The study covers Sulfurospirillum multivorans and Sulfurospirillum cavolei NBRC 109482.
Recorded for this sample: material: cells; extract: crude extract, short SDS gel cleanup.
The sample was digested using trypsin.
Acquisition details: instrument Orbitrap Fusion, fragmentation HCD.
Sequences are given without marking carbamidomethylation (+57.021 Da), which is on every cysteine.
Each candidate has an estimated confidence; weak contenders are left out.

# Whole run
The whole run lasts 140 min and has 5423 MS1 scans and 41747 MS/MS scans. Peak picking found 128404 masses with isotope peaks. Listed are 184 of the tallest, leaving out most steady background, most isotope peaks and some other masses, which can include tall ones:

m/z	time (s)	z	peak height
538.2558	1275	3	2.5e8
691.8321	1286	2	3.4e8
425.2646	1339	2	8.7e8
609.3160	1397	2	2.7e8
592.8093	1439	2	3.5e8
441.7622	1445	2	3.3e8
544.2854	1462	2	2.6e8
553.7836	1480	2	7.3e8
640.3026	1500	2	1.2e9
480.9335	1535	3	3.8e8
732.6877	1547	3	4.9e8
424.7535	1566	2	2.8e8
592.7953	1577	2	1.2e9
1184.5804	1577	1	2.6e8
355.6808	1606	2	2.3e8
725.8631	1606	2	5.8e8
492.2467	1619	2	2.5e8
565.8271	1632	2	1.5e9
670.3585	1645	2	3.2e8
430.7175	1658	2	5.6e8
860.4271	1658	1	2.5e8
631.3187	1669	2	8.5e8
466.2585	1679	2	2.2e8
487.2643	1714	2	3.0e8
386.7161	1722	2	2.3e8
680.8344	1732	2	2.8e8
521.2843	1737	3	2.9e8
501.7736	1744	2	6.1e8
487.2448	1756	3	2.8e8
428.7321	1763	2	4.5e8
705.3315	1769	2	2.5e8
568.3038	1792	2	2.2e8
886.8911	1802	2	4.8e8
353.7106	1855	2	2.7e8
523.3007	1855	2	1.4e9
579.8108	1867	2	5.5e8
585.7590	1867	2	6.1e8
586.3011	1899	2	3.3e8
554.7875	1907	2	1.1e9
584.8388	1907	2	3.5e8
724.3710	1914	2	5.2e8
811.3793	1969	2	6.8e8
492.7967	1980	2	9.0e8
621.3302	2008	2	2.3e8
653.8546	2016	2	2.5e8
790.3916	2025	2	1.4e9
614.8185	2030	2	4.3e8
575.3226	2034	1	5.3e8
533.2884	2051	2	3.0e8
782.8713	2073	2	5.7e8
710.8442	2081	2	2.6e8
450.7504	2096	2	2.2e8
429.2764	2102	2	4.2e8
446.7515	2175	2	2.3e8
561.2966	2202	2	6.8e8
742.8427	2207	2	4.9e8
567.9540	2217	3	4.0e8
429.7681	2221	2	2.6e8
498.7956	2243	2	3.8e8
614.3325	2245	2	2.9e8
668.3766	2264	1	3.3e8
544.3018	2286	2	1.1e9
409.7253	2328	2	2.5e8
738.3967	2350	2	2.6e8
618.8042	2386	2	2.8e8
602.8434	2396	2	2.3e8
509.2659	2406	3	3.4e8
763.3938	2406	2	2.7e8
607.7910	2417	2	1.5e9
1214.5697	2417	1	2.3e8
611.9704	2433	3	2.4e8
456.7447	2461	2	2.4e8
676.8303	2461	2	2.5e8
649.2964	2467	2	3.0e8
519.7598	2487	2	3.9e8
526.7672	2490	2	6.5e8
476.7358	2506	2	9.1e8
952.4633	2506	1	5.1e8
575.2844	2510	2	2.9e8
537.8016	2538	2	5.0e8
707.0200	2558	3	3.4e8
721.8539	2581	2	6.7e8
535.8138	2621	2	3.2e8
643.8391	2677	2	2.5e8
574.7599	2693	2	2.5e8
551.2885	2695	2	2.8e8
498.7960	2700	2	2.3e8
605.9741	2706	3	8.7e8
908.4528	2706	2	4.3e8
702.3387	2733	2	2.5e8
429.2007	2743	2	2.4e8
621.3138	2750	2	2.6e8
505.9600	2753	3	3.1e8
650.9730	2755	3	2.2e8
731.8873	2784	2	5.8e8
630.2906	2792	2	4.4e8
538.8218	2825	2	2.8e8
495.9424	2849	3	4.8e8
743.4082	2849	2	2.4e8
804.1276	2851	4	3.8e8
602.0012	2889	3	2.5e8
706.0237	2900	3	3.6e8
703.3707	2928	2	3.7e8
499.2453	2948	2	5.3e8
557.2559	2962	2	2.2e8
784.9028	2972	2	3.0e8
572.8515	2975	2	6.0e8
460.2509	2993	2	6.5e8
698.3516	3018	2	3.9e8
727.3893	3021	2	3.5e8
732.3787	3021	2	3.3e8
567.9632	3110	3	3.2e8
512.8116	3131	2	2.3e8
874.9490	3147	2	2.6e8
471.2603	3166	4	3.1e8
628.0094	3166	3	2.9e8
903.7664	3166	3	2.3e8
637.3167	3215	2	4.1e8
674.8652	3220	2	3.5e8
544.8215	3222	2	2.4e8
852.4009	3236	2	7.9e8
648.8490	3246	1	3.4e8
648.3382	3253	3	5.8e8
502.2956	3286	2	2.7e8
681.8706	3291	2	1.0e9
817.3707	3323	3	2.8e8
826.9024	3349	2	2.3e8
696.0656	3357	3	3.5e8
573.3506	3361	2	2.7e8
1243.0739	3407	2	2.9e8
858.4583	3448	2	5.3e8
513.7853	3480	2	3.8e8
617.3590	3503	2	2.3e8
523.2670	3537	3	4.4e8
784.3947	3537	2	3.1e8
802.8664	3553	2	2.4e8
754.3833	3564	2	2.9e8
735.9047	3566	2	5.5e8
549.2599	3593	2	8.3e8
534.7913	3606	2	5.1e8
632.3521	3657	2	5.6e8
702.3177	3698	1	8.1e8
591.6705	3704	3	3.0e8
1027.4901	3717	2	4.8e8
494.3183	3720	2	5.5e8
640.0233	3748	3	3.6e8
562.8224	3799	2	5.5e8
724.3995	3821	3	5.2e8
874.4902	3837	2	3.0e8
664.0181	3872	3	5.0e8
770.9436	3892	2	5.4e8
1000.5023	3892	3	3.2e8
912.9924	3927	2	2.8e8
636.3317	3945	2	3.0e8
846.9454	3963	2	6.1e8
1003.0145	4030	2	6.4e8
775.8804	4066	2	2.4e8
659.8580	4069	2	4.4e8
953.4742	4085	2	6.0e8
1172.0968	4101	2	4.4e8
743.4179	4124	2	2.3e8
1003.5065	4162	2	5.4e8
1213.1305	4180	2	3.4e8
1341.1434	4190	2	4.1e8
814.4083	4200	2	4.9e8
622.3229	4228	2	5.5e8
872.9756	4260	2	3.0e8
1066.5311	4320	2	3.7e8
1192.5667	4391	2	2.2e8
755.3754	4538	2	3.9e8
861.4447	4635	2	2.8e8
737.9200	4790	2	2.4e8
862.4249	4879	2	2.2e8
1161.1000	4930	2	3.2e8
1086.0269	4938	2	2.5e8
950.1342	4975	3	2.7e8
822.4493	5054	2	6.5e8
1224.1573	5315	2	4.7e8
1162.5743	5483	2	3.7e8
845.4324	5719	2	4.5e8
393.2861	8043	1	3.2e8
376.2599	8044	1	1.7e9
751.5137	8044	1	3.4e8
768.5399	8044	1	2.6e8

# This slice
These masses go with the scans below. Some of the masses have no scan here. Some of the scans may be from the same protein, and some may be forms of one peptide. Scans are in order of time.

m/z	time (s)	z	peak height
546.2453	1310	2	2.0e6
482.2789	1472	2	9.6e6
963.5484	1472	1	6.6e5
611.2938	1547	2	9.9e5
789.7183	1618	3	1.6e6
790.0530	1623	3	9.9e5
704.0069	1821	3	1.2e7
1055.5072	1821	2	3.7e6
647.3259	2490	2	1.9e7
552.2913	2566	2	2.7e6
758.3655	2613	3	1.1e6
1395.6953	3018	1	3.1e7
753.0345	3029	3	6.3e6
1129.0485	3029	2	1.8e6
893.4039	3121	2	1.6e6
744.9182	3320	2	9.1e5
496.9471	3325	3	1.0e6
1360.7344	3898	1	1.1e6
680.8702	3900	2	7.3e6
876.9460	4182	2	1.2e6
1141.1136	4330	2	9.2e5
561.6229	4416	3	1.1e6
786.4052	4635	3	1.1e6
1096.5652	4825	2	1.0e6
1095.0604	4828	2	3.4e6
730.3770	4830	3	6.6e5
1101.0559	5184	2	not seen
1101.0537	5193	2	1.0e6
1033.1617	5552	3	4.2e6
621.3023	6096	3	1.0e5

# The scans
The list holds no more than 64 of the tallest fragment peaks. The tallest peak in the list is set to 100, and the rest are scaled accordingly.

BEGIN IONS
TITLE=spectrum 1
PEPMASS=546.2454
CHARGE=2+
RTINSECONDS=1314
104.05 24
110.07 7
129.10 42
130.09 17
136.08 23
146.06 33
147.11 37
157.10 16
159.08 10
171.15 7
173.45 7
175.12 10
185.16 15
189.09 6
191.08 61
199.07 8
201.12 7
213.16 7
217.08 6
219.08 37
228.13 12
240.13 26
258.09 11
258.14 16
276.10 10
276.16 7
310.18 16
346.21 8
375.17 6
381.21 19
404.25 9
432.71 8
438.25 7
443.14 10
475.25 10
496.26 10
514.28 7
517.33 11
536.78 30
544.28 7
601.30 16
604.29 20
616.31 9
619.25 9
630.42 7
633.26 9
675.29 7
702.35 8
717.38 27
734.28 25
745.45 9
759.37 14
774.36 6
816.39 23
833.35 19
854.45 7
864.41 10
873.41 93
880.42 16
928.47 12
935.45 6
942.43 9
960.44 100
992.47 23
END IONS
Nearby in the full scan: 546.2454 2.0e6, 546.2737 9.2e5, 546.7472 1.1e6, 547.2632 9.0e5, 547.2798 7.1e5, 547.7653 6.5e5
Rank 1: MSGGGTGYAYK, secure
Peak assignments: 104.05 is M immonium, 129.10 is y1-18, 130.09 is y1-17, 136.08 is Y immonium, 147.11 is y1, 159.08 is internal GT, 191.08 is a2, 219.08 is b2, 258.09 is b3-18, 276.10 is b3, 310.18 is y2, 381.21 is y3, 544.28 is y4, 601.30 is y5, 702.35 is y6, 759.37 is y7, 816.39 is y8, 873.41 is y9, 942.43 is y10-18, 960.44 is y10

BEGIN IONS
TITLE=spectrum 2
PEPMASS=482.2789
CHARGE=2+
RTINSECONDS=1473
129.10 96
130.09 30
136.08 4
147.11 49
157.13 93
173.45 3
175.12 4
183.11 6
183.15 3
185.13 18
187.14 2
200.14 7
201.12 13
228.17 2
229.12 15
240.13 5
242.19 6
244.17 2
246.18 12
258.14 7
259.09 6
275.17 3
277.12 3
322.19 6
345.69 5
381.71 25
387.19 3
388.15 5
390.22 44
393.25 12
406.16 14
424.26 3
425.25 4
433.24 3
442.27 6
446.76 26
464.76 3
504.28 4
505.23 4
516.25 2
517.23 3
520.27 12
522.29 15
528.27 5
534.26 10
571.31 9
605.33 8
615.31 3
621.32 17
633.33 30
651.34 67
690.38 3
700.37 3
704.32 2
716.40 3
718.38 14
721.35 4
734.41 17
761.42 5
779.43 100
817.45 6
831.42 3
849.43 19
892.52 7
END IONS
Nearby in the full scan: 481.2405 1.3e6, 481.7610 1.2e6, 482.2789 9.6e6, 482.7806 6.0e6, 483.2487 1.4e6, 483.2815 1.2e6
Rank 1: ALKEEFVK, secure
Peak assignments: 129.10 is y1-18, 130.09 is y1-17, 147.11 is y1, 157.13 is a2, 185.13 is b2, 228.17 is y2-18, 240.13 is internal KE-18, 242.19 is internal LK, 246.18 is y2, 258.14 is internal KE, 259.09 is internal EE, 277.12 is internal EF, 381.71 is y6-17^2+, 387.19 is internal KEE, 388.15 is internal EEF-18, 390.22 is y6^2+, 393.25 is y3, 406.16 is internal EEF, 424.26 is b4-18, 442.27 is b4, 446.76 is y7^2+, 504.28 is y4-18, 505.23 is internal EEFV, 522.29 is y4, 534.26 is internal KEEF, 571.31 is b5, 633.33 is y5-18, 651.34 is y5, 690.38 is a6, 700.37 is b6-18, 718.38 is b6, 761.42 is y6-18, 779.43 is y6, 817.45 is b7, 892.52 is y7

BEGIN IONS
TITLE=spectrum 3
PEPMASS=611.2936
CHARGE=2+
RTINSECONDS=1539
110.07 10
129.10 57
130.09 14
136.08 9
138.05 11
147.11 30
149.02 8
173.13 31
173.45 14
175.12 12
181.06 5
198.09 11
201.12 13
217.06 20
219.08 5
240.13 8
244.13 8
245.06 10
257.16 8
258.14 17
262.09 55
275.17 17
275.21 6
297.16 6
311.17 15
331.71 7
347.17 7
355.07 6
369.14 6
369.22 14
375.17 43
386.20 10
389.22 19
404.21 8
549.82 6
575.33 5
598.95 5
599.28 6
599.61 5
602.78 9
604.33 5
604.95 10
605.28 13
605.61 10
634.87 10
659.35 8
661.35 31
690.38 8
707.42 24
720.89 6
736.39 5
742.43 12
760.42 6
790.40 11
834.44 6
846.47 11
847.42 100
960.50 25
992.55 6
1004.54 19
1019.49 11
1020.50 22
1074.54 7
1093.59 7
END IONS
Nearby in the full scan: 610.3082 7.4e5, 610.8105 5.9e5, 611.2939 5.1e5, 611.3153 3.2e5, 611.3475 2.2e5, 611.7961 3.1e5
Rank 1: M(+15.99)NIGEGSLEQK, secure
Peak assignments: 129.10 is y1-18, 130.09 is y1-17, 147.11 is y1, 173.13 is internal SL-28, 198.09 is b2-64, 201.12 is internal SL, 245.06 is b2-17, 257.16 is y2-18, 258.14 is y2-17, 262.09 is b2, 275.17 is y2, 311.17 is b3-64, 347.17 is a3, 375.17 is b3, 386.20 is y3-18, 404.21 is y3, 602.78 is prec-17^2+, 604.33 is y5, 661.35 is y6, 790.40 is y7, 847.42 is y8, 960.50 is y9, 1074.54 is y10

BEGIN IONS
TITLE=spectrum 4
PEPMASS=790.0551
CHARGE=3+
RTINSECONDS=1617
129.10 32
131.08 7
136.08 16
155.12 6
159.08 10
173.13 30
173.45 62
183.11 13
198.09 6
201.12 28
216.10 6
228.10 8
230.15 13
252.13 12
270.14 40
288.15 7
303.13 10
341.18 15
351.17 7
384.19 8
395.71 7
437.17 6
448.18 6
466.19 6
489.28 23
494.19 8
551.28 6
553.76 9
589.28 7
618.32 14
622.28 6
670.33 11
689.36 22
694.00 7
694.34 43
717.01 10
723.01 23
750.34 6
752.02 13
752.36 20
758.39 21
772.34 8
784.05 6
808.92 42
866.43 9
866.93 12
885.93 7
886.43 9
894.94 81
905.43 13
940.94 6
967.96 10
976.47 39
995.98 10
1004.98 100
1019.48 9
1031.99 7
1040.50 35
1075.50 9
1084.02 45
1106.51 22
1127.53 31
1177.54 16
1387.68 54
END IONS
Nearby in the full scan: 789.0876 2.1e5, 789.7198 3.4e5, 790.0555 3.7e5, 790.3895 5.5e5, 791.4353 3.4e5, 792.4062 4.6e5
Rank 1: LSSAGYGDTKPLASNDTAEGREK with an M+1 precursor, secure
Peak assignments: 129.10 is y1-18, 131.08 is internal SA-28, 136.08 is Y immonium, 159.08 is internal SA, 173.13 is a2, 183.11 is b2-18, 198.09 is internal SAG-18, 201.12 is b2, 216.10 is internal SAG, 230.15 is internal TK, 270.14 is b3-18, 288.15 is b3, 303.13 is internal SSAG, 341.18 is b4-18, 395.71 is y7^2+, 437.17 is internal YGDT, 489.28 is y4, 553.76 is y10^2+, 589.28 is y11^2+, 618.32 is y5, 689.36 is y6, 694.00 is y20^3+, 694.34 is y13^2+, 723.01 is y21^3+, 752.02 is y22^3+, 752.36 is y22^3+ 13C, 758.39 is y14^2+, 784.05 is prec-17^3+, 808.92 is y15^2+, 866.43 is y16^2+, 866.93 is y16^2+ 13C, 885.93 is y17-18^2+, 886.43 is y17-17^2+, 894.94 is y17^2+, 905.43 is y8, 967.96 is y18-17^2+, 976.47 is y18^2+, 995.98 is y19-18^2+, 1004.98 is y19^2+, 1019.48 is y9, 1031.99 is y20-17^2+, 1040.50 is y20^2+, 1075.50 is y21-17^2+, 1084.02 is y21^2+, 1106.51 is y10, 1127.53 is y22^2+, 1177.54 is y11, 1387.68 is y13

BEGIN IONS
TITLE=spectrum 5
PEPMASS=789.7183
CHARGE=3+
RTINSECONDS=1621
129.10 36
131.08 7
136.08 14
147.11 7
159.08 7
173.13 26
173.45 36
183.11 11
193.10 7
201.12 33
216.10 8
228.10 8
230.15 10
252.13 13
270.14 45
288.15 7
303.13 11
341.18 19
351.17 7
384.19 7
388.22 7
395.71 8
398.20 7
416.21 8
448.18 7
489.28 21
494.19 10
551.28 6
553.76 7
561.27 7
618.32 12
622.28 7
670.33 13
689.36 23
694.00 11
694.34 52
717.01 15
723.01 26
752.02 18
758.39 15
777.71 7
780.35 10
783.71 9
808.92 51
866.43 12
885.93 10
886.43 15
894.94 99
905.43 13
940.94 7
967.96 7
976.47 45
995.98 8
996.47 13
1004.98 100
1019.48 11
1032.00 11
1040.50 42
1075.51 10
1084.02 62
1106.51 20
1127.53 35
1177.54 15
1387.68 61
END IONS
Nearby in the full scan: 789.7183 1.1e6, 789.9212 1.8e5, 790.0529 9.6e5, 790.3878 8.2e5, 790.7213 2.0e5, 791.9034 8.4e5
Rank 1: LSSAGYGDTKPLASNDTAEGREK, secure
Peak assignments: 129.10 is y1-18, 131.08 is internal SA-28, 136.08 is Y immonium, 147.11 is y1, 159.08 is internal SA, 173.13 is a2, 183.11 is b2-18, 201.12 is b2, 216.10 is internal SAG, 230.15 is internal TK, 270.14 is b3-18, 288.15 is b3, 303.13 is internal SSAG, 341.18 is b4-18, 388.22 is a5, 395.71 is y7^2+, 398.20 is b5-18, 416.21 is b5, 489.28 is y4, 553.76 is y10^2+, 561.27 is b6-18, 618.32 is y5, 689.36 is y6, 694.00 is y20^3+, 694.34 is y13^2+, 723.01 is y21^3+, 752.02 is y22^3+, 758.39 is y14^2+, 783.71 is prec-18^3+, 808.92 is y15^2+, 866.43 is y16^2+, 885.93 is y17-18^2+, 886.43 is y17-17^2+, 894.94 is y17^2+, 905.43 is y8, 967.96 is y18-17^2+, 976.47 is y18^2+, 995.98 is y19-18^2+, 996.47 is y19-17^2+, 1004.98 is y19^2+, 1019.48 is y9, 1032.00 is y20-17^2+, 1040.50 is y20^2+, 1075.51 is y21-17^2+, 1084.02 is y21^2+, 1106.51 is y10, 1127.53 is y22^2+, 1177.54 is y11, 1387.68 is y13

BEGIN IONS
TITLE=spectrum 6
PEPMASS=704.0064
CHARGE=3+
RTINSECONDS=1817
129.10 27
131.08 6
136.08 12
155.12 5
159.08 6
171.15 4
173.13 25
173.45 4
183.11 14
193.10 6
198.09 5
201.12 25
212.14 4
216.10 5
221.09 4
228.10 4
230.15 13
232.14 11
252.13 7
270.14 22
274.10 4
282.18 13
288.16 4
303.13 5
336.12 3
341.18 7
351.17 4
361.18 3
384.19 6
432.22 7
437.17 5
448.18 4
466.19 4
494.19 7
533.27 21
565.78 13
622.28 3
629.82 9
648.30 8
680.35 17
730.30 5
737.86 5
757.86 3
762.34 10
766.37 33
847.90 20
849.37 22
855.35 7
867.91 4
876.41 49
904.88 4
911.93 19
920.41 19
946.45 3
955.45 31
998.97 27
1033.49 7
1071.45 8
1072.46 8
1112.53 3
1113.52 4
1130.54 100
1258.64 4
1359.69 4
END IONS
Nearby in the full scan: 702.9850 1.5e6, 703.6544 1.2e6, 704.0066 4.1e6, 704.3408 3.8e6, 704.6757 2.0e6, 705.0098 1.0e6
Compared with scan 5, this peptide measures about 257.14 Da lighter. The peaks in common include that scan's b2 and b3. Shifted by that mass: that scan's y4 to 232.14 (y2 here), y5 to 361.18 (y3 here), y6 to 432.22 (y4 here), y8 to 648.30 (y6 here), y9 to 762.34 (y7 here).
Rank 1: LSSAGYGDTKPLASNDTAEGR, secure
Peak assignments: 131.08 is internal SA-28, 136.08 is Y immonium, 159.08 is internal SA, 173.13 is a2, 183.11 is b2-18, 193.10 is internal GY-28, 198.09 is internal SAG-18, 201.12 is b2, 212.14 is internal TK-18, 216.10 is internal SAG, 221.09 is internal GY, 230.15 is internal TK, 232.14 is y2, 270.14 is b3-18, 274.10 is internal GDT, 282.18 is internal PLA, 288.16 is b3, 303.13 is internal SSAG, 336.12 is internal YGD, 341.18 is b4-18, 361.18 is y3, 432.22 is y4, 437.17 is internal YGDT, 533.27 is y5, 565.78 is y11^2+, 629.82 is y12^2+, 648.30 is y6, 680.35 is y13^2+, 737.86 is y14^2+, 757.86 is y15-17^2+, 762.34 is y7, 766.37 is y15^2+, 847.90 is y16^2+, 849.37 is y8, 867.91 is y17-17^2+, 876.41 is y17^2+, 911.93 is y18^2+, 920.41 is y9, 946.45 is y19-18^2+, 955.45 is y19^2+, 998.97 is y20^2+, 1033.49 is y10, 1112.53 is y11-18, 1113.52 is y11-17, 1130.54 is y11, 1258.64 is y12, 1359.69 is y13

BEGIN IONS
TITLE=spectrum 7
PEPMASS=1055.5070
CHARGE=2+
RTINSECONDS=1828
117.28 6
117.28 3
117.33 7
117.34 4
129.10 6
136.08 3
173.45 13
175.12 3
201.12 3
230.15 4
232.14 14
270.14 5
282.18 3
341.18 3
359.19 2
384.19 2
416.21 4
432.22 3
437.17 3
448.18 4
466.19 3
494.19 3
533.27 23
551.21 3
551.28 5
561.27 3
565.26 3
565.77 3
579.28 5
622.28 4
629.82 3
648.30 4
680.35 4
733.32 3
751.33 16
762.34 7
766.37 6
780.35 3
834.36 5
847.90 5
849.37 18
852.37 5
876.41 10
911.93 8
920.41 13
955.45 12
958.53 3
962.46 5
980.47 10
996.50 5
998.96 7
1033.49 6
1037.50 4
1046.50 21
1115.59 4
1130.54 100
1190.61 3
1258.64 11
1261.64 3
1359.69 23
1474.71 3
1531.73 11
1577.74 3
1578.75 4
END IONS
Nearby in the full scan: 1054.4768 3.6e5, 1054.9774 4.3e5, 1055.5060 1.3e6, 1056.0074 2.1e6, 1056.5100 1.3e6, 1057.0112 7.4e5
Same neutral mass as scan 6, at another charge and at about the same time. The peaks in common include scan 6's y13, y13^2+, y15^2+, y16^2+, y17^2+, y18^2+, y19^2+ and y20^2+.
Rank 1: LSSAGYGDTKPLASNDTAEGR, secure
Peak assignments: 136.08 is Y immonium, 175.12 is y1, 201.12 is b2, 230.15 is internal TK, 232.14 is y2, 270.14 is b3-18, 282.18 is internal PLA, 341.18 is b4-18, 359.19 is b4, 416.21 is b5, 432.22 is y4, 437.17 is internal YGDT, 533.27 is y5, 551.28 is a6, 561.27 is b6-18, 565.77 is y11^2+, 579.28 is b6, 629.82 is y12^2+, 648.30 is y6, 680.35 is y13^2+, 733.32 is b8-18, 751.33 is b8, 762.34 is y7, 766.37 is y15^2+, 834.36 is b9-18, 847.90 is y16^2+, 849.37 is y8, 852.37 is b9, 876.41 is y17^2+, 911.93 is y18^2+, 920.41 is y9, 955.45 is y19^2+, 962.46 is b10-18, 980.47 is b10, 998.96 is y20^2+, 1033.49 is y10, 1046.50 is prec-18^2+, 1130.54 is y11, 1190.61 is b12, 1258.64 is y12, 1261.64 is b13, 1359.69 is y13, 1474.71 is y14, 1531.73 is y15, 1577.74 is b16, 1578.75 is b16 13C

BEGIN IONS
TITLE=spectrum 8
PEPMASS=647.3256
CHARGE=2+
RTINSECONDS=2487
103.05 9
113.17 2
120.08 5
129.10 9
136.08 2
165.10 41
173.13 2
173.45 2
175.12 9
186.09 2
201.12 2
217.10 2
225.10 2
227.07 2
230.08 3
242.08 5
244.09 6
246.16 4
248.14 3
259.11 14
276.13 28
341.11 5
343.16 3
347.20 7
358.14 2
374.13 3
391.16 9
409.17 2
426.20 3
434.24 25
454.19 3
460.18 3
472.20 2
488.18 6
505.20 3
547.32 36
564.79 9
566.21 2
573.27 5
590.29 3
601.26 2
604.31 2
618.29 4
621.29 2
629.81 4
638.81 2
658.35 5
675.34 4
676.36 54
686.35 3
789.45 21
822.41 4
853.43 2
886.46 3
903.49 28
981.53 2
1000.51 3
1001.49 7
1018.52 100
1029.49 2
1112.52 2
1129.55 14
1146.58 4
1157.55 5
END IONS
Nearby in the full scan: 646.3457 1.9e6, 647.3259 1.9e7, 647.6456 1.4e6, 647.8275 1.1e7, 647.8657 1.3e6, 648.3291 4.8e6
Rank 1: FQDNLELSTAR, secure
Peak assignments: 120.08 is F immonium, 173.13 is internal LS-28, 175.12 is y1, 201.12 is internal LS, 230.08 is internal DN, 244.09 is internal QD, 246.16 is y2, 248.14 is a2, 259.11 is b2-17, 276.13 is b2, 343.16 is internal DNL, 347.20 is y3, 358.14 is internal QDN, 374.13 is b3-17, 391.16 is b3, 434.24 is y4, 472.20 is internal DNLE, 488.18 is b4-17, 505.20 is b4, 547.32 is y5, 564.79 is y10-18^2+, 590.29 is a5, 601.26 is b5-17, 618.29 is b5, 638.81 is prec-17^2+, 658.35 is y6-18, 676.36 is y6, 789.45 is y7, 886.46 is y8-17, 903.49 is y8, 1000.51 is y9-18, 1001.49 is y9-17, 1018.52 is y9, 1129.55 is y10-17, 1146.58 is y10

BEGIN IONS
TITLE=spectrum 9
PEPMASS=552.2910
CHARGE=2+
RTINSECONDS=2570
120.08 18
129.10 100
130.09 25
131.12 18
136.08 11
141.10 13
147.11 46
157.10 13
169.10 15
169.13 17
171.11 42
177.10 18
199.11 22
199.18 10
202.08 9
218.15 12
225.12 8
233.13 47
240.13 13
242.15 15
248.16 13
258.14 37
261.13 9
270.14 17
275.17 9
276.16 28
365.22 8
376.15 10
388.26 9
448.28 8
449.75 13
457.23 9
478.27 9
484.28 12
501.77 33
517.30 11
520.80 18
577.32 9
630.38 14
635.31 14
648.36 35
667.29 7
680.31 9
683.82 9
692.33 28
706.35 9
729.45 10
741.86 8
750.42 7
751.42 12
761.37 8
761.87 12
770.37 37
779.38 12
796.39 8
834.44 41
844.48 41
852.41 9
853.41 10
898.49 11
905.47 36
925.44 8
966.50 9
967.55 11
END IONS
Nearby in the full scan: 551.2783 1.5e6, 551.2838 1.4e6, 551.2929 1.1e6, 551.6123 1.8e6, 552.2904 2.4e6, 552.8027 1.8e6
Rank 1: TPAWAESITK, secure
Peak assignments: 129.10 is y1-18, 130.09 is y1-17, 147.11 is y1, 171.11 is a2, 199.11 is b2, 242.15 is a3, 248.16 is y2, 270.14 is b3, 448.28 is y4, 501.77 is y9^2+, 577.32 is y5, 648.36 is y6, 834.44 is y7, 905.47 is y8

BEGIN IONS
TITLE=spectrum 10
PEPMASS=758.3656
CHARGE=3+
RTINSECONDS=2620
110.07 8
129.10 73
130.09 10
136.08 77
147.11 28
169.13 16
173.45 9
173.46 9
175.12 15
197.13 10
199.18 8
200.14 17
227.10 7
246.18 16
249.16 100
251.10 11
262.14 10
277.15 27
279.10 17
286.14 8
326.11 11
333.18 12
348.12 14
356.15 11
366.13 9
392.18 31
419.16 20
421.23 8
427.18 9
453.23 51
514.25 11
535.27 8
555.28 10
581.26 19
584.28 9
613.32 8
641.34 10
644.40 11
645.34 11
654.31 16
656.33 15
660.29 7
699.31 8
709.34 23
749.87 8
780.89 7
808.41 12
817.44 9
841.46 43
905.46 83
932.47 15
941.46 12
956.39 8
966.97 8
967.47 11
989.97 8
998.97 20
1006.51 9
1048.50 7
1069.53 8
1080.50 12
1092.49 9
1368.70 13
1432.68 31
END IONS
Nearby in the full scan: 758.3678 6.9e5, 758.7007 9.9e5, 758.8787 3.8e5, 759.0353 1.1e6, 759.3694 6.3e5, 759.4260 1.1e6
Rank 1: IYDYSAKPEEATPVMNM(+15.99)AVK, uncertain; IYDYSAKPEEATPVM(+15.99)NMAVK, outside chance
Peak assignments (top candidate): 129.10 is y1-18, 130.09 is y1-17, 136.08 is Y immonium, 147.11 is y1, 169.13 is internal PV-28, 197.13 is internal PV, 200.14 is internal AK, 227.10 is internal PE, 246.18 is y2, 249.16 is a2, 251.10 is internal YS, 277.15 is b2, 279.10 is internal YD, 348.12 is internal DYS-18, 356.15 is internal PEE, 366.13 is internal DYS, 392.18 is b3, 421.23 is y8-64^2+, 427.18 is internal PEEA, 453.23 is y8^2+, 645.34 is y6-64, 660.29 is internal PVMNM(+15.99)A, 709.34 is y6, 780.89 is y14^2+, 808.41 is y7, 841.46 is y8-64, 905.46 is y8, 941.46 is y17^2+, 966.97 is y18-64^2+, 967.47 is y18-64^2+ 13C, 989.97 is y18-18^2+, 998.97 is y18^2+, 1006.51 is y9, 1048.50 is y19-64^2+, 1080.50 is y19^2+, 1432.68 is y13

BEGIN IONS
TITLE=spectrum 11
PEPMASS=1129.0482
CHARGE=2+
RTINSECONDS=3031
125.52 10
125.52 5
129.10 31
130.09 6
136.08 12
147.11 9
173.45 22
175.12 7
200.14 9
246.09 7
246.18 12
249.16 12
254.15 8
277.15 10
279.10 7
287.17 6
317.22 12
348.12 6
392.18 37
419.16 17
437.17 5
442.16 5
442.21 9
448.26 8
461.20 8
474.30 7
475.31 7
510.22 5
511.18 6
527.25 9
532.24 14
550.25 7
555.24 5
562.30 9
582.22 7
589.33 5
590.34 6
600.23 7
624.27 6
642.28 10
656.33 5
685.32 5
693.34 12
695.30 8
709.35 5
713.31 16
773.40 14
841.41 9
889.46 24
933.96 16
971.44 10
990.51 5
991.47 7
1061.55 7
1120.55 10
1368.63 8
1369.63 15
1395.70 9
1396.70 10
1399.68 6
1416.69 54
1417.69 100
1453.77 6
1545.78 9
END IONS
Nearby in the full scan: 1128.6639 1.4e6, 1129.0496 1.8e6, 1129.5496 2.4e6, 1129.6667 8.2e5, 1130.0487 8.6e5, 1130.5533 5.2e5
Rank 1: IYDYSAKPEEATPVMNMAVK, secure
Peak assignments: 129.10 is y1-18, 130.09 is y1-17, 136.08 is Y immonium, 147.11 is y1, 200.14 is internal AK, 246.09 is internal MN, 246.18 is y2, 249.16 is a2, 277.15 is b2, 279.10 is internal YD, 287.17 is internal SAK, 317.22 is y3, 392.18 is b3, 437.17 is internal DYSA, 442.16 is internal YDY, 442.21 is internal PVMN, 448.26 is y4, 527.25 is a4, 555.24 is b4, 562.30 is y5, 624.27 is b5-18, 642.28 is b5, 685.32 is a6, 693.34 is y6, 695.30 is b6-18, 713.31 is b6, 841.41 is b7, 889.46 is y8, 990.51 is y9, 1061.55 is y10, 1368.63 is b12, 1416.69 is y13

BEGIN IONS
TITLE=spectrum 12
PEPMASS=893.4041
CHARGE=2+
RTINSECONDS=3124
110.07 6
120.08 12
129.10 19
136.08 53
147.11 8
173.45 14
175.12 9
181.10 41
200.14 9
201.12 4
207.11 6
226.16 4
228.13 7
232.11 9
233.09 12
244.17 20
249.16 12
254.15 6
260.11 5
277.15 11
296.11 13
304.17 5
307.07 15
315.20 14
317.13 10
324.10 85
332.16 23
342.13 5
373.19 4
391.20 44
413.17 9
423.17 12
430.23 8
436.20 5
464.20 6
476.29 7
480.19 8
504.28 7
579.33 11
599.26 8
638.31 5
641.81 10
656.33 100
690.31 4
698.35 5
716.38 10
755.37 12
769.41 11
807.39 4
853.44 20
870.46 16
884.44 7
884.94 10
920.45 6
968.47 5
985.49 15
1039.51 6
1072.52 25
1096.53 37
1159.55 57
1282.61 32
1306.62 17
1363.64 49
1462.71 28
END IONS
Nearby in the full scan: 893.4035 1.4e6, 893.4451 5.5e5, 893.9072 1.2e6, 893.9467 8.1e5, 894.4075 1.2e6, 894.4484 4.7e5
Rank 1: YCVGFSSDTLPEDAPK, secure
Peak assignments: 120.08 is F immonium, 129.10 is y1-18, 136.08 is Y immonium, 147.11 is y1, 226.16 is y2-18, 232.11 is internal CV-28, 244.17 is y2, 260.11 is internal CV, 296.11 is a2, 304.17 is internal VGF, 315.20 is y3, 317.13 is internal CVG, 324.10 is b2, 342.13 is internal PED, 391.20 is internal VGFS, 413.17 is internal PEDA, 423.17 is b3, 430.23 is y4, 464.20 is internal CVGF, 480.19 is b4, 638.31 is y6-18, 656.33 is y6, 769.41 is y7, 870.46 is y8, 985.49 is y9, 1072.52 is y10, 1159.55 is y11, 1306.62 is y12, 1363.64 is y13, 1462.71 is y14

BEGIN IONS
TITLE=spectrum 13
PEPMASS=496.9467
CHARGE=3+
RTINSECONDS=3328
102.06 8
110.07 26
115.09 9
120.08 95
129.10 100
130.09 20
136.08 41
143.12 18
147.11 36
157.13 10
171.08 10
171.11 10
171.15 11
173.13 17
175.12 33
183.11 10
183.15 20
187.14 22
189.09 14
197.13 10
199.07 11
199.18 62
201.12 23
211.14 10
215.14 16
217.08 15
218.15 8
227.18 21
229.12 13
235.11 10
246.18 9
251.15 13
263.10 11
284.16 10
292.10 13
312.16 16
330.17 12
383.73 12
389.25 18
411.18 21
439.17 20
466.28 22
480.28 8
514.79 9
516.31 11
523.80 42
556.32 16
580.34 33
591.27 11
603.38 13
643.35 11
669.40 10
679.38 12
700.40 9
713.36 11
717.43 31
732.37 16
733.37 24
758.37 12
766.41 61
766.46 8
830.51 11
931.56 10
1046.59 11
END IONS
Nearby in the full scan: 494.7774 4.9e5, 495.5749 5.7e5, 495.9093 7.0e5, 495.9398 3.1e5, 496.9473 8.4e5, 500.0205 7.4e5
Rank 1: ESILDTLNTINKK, secure
Peak assignments: 102.06 is a1, 129.10 is y1-18, 130.09 is y1-17, 147.11 is y1, 189.09 is a2, 199.07 is b2-18, 217.08 is b2, 312.16 is b3-18, 330.17 is b3, 389.25 is y3, 466.28 is y8^2+, 514.79 is y9-18^2+, 523.80 is y9^2+, 580.34 is y10^2+, 603.38 is y5, 700.40 is y6-17, 717.43 is y6, 830.51 is y7, 931.56 is y8, 1046.59 is y9

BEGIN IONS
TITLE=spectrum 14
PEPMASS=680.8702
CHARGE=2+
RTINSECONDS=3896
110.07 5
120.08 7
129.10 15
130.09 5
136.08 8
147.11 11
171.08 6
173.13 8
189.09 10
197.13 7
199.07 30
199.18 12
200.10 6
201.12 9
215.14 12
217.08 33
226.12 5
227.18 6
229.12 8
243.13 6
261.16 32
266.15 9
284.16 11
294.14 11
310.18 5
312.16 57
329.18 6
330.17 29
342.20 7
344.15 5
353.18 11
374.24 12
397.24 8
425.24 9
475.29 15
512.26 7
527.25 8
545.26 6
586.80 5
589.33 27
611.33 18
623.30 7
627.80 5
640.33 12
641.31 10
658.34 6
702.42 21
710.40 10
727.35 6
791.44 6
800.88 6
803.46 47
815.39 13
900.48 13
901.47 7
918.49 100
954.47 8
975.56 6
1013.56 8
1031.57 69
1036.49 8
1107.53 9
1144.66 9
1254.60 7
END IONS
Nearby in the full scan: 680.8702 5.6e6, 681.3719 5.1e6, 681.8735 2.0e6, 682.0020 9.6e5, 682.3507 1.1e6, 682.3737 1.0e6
Compared with scan 13, the neutral mass is about 128.09 Da lighter. The peaks in common include scan 13's b2, b3 and y1. Moved by the same mass: scan 13's y3 to 261.16 (y2 here), y5 to 475.29 (y4 here), y6 to 589.33 (y5 here), y7 to 702.42 (y6 here), y8 to 803.46 (y7 here).
Rank 1: ESILDTLNTINK, secure
Peak assignments: 129.10 is y1-18, 130.09 is y1-17, 147.11 is y1, 173.13 is internal SI-28, 189.09 is a2, 197.13 is internal TL-18, 199.07 is b2-18, 199.18 is internal IL-28, 201.12 is internal SI, 215.14 is internal TL, 217.08 is b2, 227.18 is internal IL, 229.12 is internal LD, 261.16 is y2, 312.16 is b3-18, 329.18 is internal TLN, 330.17 is b3, 342.20 is internal ILD, 374.24 is y3, 425.24 is b4-18, 475.29 is y4, 589.33 is y5, 641.31 is b6-18, 702.42 is y6, 803.46 is y7, 900.48 is y8-18, 901.47 is y8-17, 918.49 is y8, 1013.56 is y9-18, 1031.57 is y9, 1144.66 is y10

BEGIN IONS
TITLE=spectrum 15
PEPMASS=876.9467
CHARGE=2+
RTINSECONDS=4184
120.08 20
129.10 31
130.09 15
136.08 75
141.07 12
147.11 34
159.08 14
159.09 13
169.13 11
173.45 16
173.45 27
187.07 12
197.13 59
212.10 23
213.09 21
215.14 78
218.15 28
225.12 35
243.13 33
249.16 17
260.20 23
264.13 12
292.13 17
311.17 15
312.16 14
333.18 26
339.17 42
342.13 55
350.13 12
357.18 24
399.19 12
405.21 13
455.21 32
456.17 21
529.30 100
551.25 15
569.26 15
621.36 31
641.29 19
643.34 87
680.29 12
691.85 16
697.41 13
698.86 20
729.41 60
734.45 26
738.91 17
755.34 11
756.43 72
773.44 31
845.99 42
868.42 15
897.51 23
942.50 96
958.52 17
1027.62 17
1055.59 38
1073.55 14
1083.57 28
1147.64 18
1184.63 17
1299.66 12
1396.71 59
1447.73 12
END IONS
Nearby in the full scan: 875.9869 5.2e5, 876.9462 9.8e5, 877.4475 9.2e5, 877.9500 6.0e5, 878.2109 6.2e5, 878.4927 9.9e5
Rank 1: EINPDELWINPVDAK, secure
Peak assignments: 129.10 is y1-18, 130.09 is y1-17, 147.11 is y1, 159.08 is internal DA-28, 159.09 is W immonium, 169.13 is internal PV-28, 187.07 is internal DA, 197.13 is internal PV, 212.10 is internal NP, 213.09 is internal PD, 215.14 is a2, 218.15 is y2, 225.12 is b2-18, 243.13 is b2, 311.17 is internal NPV, 312.16 is internal PVD, 333.18 is y3, 339.17 is b3-18, 342.13 is internal PDE, 357.18 is b3, 455.21 is internal PDEL, 456.17 is internal NPDE, 529.30 is y5, 551.25 is b5-18, 569.26 is b5, 641.29 is internal PDELW, 643.34 is y6, 680.29 is b6-18, 698.86 is y12^2+, 756.43 is y7, 942.50 is y8, 1055.59 is y9, 1184.63 is y10, 1299.66 is y11, 1396.71 is y12

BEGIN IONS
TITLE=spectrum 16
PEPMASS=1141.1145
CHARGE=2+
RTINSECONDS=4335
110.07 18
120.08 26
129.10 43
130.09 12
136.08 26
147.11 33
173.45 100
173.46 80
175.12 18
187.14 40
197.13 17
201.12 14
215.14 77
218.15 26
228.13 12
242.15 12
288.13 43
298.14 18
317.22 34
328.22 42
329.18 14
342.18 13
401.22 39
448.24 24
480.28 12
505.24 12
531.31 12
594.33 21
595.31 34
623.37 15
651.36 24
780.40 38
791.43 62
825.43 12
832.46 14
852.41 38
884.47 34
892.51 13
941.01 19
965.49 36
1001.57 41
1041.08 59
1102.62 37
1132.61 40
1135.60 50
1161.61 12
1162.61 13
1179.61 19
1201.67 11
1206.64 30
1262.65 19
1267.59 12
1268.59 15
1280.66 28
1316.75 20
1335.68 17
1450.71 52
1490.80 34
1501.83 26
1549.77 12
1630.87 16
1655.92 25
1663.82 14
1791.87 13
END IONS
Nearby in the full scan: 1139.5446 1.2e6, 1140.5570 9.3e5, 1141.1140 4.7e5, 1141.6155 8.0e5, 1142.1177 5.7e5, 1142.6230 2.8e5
Rank 1: TWILHEGQTITPLPVFTEAK, secure
Peak assignments: 110.07 is H immonium, 120.08 is F immonium, 129.10 is y1-18, 130.09 is y1-17, 147.11 is y1, 197.13 is internal PV, 201.12 is y2-17, 218.15 is y2, 288.13 is b2, 329.18 is y3-18, 401.22 is b3, 448.24 is y4, 595.31 is y5, 623.37 is a5, 651.36 is b5, 780.40 is b6, 791.43 is y7, 884.47 is y16^2+, 941.01 is y17^2+, 965.49 is b8, 1001.57 is y9, 1102.62 is y10, 1161.61 is b10-18, 1162.61 is b10-18 13C, 1179.61 is b10, 1262.65 is b11-18, 1280.66 is b11, 1316.75 is y12, 1490.80 is b13, 1501.83 is y14, 1630.87 is y15
Looks chimeric with: TIIYGANVDEAGLLEENSFVK, charge 2, m/z 1141.58; its peaks: 215.14 is b2, 328.22 is b3, 480.28 is y4, 594.33 is y5, 832.46 is b8, 852.41 is y7, 1135.60 is y10, 1206.64 is y11, 1335.68 is y12, 1450.71 is y13, 1549.77 is y14, 1663.82 is y15, 1791.87 is y17

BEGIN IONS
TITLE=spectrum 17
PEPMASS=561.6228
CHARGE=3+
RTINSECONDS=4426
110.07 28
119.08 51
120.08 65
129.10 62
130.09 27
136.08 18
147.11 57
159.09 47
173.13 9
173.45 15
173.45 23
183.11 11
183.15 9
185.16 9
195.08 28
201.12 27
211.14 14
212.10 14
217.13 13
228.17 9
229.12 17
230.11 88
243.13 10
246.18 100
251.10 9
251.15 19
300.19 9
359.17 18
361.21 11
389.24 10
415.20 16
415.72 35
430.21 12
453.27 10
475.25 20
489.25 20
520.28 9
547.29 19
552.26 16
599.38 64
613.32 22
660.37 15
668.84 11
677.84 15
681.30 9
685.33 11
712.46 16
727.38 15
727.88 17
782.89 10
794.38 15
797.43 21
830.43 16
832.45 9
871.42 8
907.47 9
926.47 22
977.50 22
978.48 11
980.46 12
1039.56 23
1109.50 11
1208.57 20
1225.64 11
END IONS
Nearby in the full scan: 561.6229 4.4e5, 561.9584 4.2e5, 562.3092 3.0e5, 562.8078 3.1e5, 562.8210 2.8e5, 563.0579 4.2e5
Rank 1: TQVEWLEHLWDVK, secure
Peak assignments: 110.07 is H immonium, 129.10 is y1-18, 130.09 is y1-17, 147.11 is y1, 159.09 is W immonium, 201.12 is internal VE-28, 212.10 is b2-18, 228.17 is y2-18, 229.12 is internal VE, 230.11 is b2, 243.13 is internal LE, 246.18 is y2, 251.15 is internal HL, 361.21 is y3, 415.20 is internal VEW, 520.28 is y8^2+, 547.29 is y4, 552.26 is internal HLWD, 613.32 is y9^2+, 660.37 is y5, 668.84 is y10-18^2+, 677.84 is y10^2+, 727.38 is y11^2+, 727.88 is y11^2+ 13C, 782.89 is y12-17^2+, 797.43 is y6, 926.47 is y7, 1039.56 is y8, 1225.64 is y9

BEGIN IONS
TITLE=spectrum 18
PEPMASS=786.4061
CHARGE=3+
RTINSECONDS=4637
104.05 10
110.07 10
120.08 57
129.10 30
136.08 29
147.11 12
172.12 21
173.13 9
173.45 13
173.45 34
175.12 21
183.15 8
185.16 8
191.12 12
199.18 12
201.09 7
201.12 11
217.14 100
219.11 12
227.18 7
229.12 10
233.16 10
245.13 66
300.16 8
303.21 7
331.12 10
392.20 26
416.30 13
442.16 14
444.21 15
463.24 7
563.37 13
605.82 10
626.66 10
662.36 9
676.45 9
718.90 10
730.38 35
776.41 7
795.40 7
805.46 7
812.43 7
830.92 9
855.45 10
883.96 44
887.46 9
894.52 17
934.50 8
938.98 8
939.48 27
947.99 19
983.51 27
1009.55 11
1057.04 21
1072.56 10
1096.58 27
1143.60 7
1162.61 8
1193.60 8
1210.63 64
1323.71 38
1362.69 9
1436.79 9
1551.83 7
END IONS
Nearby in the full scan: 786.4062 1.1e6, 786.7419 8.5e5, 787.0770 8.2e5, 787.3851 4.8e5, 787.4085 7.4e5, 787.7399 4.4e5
Rank 1: MLFAQGSADIINSDSMLFLKR, secure
Peak assignments: 104.05 is M immonium, 120.08 is F immonium, 175.12 is y1, 191.12 is internal FA-28, 199.18 is internal II-28, 201.12 is internal DI-28, 217.14 is a2, 219.11 is internal FA, 227.18 is internal II, 229.12 is internal DI, 245.13 is b2, 300.16 is internal ADI, 303.21 is y2, 331.12 is internal GSAD, 392.20 is b3, 416.30 is y3, 463.24 is b4, 563.37 is y4, 605.82 is y10^2+, 662.36 is y11^2+, 676.45 is y5, 718.90 is y12^2+, 776.41 is y13^2+, 855.45 is y15^2+, 883.96 is y16^2+, 894.52 is y7, 938.98 is y17-18^2+, 939.48 is y17-17^2+, 947.99 is y17^2+, 983.51 is y18^2+, 1009.55 is y8, 1057.04 is y19^2+, 1096.58 is y9, 1193.60 is y10-17, 1210.63 is y10, 1323.71 is y11, 1436.79 is y12, 1551.83 is y13

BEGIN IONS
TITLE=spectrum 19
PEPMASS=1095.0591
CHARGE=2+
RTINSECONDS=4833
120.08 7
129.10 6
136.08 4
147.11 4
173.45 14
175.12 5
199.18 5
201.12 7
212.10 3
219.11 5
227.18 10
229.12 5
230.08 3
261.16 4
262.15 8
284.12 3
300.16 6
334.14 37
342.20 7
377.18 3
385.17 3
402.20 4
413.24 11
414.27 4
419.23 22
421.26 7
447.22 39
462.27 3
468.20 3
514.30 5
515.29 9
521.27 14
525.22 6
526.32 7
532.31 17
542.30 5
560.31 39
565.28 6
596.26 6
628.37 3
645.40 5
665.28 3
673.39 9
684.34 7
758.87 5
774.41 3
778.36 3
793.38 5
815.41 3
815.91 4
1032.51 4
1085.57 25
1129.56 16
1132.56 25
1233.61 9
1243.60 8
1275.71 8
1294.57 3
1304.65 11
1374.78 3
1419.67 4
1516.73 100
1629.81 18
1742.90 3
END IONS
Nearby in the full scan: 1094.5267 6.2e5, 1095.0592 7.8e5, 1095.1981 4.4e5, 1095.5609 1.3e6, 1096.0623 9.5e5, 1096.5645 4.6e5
Rank 1: FADIILPDATPLEQEDFVR, secure
Peak assignments: 120.08 is F immonium, 175.12 is y1, 199.18 is internal II-28, 201.12 is internal DI-28, 219.11 is b2, 227.18 is internal II, 229.12 is internal DI, 284.12 is internal PDA, 300.16 is internal ADI, 334.14 is b3, 342.20 is internal DII, 385.17 is internal PDAT, 413.24 is internal ADII, 419.23 is a4, 421.26 is y3, 447.22 is b4, 532.31 is a5, 542.30 is b5-18, 560.31 is b5, 645.40 is a6, 673.39 is b6, 758.87 is y13^2+, 793.38 is y6, 815.41 is y14^2+, 815.91 is y14^2+ 13C, 1132.56 is y9, 1233.61 is y10, 1304.65 is y11, 1419.67 is y12, 1516.73 is y13, 1629.81 is y14, 1742.90 is y15

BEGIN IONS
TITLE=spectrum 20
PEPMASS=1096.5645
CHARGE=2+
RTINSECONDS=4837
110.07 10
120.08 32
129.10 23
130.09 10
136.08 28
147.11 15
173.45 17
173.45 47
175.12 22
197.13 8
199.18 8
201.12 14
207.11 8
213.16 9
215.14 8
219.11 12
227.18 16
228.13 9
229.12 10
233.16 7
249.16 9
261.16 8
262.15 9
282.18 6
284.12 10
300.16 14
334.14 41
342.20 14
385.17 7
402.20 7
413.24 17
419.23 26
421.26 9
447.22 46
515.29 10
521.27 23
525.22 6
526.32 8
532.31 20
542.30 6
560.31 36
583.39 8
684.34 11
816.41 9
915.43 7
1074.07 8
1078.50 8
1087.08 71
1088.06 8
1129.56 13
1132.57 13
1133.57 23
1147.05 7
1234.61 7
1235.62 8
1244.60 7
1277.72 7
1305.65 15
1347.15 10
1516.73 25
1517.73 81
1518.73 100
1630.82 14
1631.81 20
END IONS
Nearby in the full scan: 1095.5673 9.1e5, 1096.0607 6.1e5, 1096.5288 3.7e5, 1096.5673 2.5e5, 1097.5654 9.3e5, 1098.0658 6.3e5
Rank 1: FADIILPDATPLEQEDFVR with an M+3 precursor, probable; FADIILPDATPLEQ(+0.98)EDFVR with an M+2 precursor, outside chance
Peak assignments (top candidate): 120.08 is F immonium, 175.12 is y1, 219.11 is b2, 284.12 is internal PDA, 300.16 is internal ADI, 334.14 is b3, 342.20 is internal DII, 385.17 is internal PDAT, 413.24 is internal ADII, 419.23 is a4, 421.26 is y3, 447.22 is b4, 532.31 is a5, 542.30 is b5-18, 560.31 is b5, 1132.57 is y9, 1133.57 is y9 13C, 1516.73 is y13, 1517.73 is y13 13C, 1518.73 is y13 13C2

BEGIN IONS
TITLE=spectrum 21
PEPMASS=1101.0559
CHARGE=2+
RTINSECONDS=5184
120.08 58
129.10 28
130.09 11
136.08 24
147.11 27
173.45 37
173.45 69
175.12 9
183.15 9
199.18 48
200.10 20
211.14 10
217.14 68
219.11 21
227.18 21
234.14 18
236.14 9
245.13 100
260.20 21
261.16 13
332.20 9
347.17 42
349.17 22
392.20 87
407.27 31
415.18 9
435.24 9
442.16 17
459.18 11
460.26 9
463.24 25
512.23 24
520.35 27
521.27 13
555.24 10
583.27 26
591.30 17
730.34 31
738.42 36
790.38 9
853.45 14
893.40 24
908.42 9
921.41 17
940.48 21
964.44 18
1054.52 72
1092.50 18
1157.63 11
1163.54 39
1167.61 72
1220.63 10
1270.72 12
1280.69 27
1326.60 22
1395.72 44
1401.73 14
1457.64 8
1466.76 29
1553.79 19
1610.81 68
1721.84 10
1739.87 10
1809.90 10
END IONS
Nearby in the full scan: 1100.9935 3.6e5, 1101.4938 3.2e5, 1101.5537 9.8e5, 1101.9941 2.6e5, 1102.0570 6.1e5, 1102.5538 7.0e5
Compared with scan 18, the neutral mass is about 156.10 Da lighter. Recurring here: that scan's b2, b3 and b4. Shifted by that mass: scan 18's y2 to 147.11 (y1 here), y3 to 260.20 (y2 here), y4 to 407.27 (y3 here), y5 to 520.35 (y4 here), y7 to 738.42 (y6 here).
Rank 1: MLFAQGSADIINSDSMLFLK, secure
Peak assignments: 120.08 is F immonium, 129.10 is y1-18, 130.09 is y1-17, 147.11 is y1, 199.18 is internal II-28, 200.10 is internal AQ, 217.14 is a2, 219.11 is internal FA, 227.18 is internal II, 245.13 is b2, 260.20 is y2, 261.16 is internal LF, 332.20 is internal LFA, 347.17 is internal FAQ, 392.20 is b3, 407.27 is y3, 435.24 is a4, 460.26 is internal LFAQ, 463.24 is b4, 520.35 is y4, 591.30 is b5, 738.42 is y6, 853.45 is y7, 921.41 is b9, 940.48 is y8, 1054.52 is y9, 1167.61 is y10, 1280.69 is y11, 1395.72 is y12, 1466.76 is y13, 1553.79 is y14, 1610.81 is y15, 1721.84 is y16-17, 1809.90 is y17

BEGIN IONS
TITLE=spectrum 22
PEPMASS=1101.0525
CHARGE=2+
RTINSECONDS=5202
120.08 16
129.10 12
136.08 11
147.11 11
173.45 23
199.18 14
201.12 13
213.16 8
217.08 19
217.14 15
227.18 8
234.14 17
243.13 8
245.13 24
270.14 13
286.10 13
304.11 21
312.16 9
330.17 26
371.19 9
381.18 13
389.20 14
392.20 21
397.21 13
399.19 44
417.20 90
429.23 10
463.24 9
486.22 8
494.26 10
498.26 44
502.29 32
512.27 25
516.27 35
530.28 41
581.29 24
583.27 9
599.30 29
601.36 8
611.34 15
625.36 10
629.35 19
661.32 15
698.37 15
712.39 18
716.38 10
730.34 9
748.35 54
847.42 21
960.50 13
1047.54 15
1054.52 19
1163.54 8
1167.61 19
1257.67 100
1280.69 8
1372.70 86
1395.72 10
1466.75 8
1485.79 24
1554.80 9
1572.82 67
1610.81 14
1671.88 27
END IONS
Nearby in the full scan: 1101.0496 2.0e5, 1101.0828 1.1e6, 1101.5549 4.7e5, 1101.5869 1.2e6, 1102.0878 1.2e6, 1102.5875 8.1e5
The same precursor as scan 21 and at about the same time. The peaks in common include scan 21's b4, y1, y9, y10, y11, y12, y13 and y15.
Rank 1: MLFAQGSADIINSDSMLFLK, probable
Peak assignments: 120.08 is F immonium, 129.10 is y1-18, 147.11 is y1, 217.14 is a2, 245.13 is b2, 392.20 is b3, 463.24 is b4, 1054.52 is y9, 1167.61 is y10, 1280.69 is y11, 1395.72 is y12, 1466.75 is y13, 1610.81 is y15

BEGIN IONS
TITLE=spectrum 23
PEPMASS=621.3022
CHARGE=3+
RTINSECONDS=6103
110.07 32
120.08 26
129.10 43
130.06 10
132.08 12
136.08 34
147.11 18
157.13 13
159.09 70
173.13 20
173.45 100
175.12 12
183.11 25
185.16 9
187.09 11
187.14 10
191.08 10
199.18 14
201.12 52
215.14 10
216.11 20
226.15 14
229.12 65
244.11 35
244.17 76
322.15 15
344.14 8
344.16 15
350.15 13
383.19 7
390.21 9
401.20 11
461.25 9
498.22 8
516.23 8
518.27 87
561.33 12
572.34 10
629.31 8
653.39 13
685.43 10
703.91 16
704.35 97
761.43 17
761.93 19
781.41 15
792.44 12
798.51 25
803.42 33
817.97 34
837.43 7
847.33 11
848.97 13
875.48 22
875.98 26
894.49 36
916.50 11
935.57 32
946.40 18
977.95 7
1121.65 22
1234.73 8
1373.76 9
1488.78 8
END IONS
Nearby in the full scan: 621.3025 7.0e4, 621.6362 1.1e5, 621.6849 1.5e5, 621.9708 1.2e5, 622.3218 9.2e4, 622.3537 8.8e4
Rank 1: GWMDEVEVLVWGASQR, secure
Peak assignments: 159.09 is W immonium, 175.12 is y1, 216.11 is a2, 244.11 is b2, 344.14 is internal DEV, 344.16 is y6-17^2+, 390.21 is y3, 461.25 is y4, 518.27 is y5, 704.35 is y6, 803.42 is y7, 847.33 is b7, 916.50 is y8, 946.40 is b8
Looks chimeric with: LDLDTALWHLIQSLPK, charge 3, m/z 621.68; its peaks: 147.11 is y1, 229.12 is b2, 244.17 is y2, 572.34 is y5, 629.31 is b6, 685.43 is y6, 798.51 is y7, 935.57 is y8, 1121.65 is y9, 1234.73 is y10

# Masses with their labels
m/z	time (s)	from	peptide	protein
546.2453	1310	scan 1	MSGGGTGYAYK	Dimethylsulfoxide reductase DmsA (A0AA86AMI1)
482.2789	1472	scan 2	ALKEEFVK	motB
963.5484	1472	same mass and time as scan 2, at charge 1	ALKEEFVK	motB
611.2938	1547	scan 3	M(+15.99)NIGEGSLEQK	motB
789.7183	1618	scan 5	LSSAGYGDTKPLASNDTAEGREK	motB
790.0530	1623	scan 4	LSSAGYGDTKPLASNDTAEGREK with an M+1 precursor	motB
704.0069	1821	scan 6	LSSAGYGDTKPLASNDTAEGR	motB
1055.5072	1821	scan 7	LSSAGYGDTKPLASNDTAEGR	motB
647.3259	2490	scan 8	FQDNLELSTAR	motB
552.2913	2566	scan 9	TPAWAESITK	Dimethylsulfoxide reductase DmsA (A0AA86AMI1)
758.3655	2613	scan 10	IYDYSAKPEEATPVMNM(+15.99)AVK (site uncertain)	motB
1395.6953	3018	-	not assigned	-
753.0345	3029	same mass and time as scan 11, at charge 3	IYDYSAKPEEATPVMNMAVK	motB
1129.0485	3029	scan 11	IYDYSAKPEEATPVMNMAVK	motB
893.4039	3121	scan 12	YCVGFSSDTLPEDAPK	Dimethylsulfoxide reductase DmsA (A0AA86AMI1)
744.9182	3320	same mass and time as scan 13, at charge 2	ESILDTLNTINKK	motB
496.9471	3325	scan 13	ESILDTLNTINKK	motB
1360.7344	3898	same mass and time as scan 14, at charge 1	ESILDTLNTINK	motB
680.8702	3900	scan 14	ESILDTLNTINK	motB
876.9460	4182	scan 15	EINPDELWINPVDAK	Dimethylsulfoxide reductase DmsA (A0AA86AMI1)
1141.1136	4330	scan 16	TWILHEGQTITPLPVFTEAK	Dimethylsulfoxide reductase DmsA (A0AA86AMI1)
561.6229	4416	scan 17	TQVEWLEHLWDVK	Dimethylsulfoxide reductase DmsA (A0AA86AMI1)
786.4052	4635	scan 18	MLFAQGSADIINSDSMLFLKR	motB
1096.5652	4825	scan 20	FADIILPDATPLEQEDFVR with an M+3 precursor	Dimethylsulfoxide reductase DmsA (A0AA86AMI1)
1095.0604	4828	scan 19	FADIILPDATPLEQEDFVR	Dimethylsulfoxide reductase DmsA (A0AA86AMI1)
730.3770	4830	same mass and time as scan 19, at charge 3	FADIILPDATPLEQEDFVR	Dimethylsulfoxide reductase DmsA (A0AA86AMI1)
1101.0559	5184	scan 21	MLFAQGSADIINSDSMLFLK	motB
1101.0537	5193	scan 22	MLFAQGSADIINSDSMLFLK	motB
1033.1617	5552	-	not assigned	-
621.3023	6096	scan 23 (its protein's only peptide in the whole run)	GWMDEVEVLVWGASQR	DsrE-like family protein (A0AA86E3V7) (rests on one peptide)

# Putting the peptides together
- Scans 1, 9, 12, 15, 16, 17, 19 and 20: 7 peptides of Dimethylsulfoxide reductase DmsA (SMUL_2312, A0AA86AMI1). These scans cover residues 231-241, 302-317, 336-345, 506-524, 577-589, 652-671 and 707-721 of its 802 residues.
- Scans 2, 3, 4, 5, 6, 7, 8, 10, 11, 13, 14, 18, 21 and 22: 10 peptides of Flagellar motor rotation protein MotB (motB, A0AA86AMQ5). These scans cover residues 47-74, 109-119, 131-151, 182-192, 210-232 and 252-264 of its 266 residues.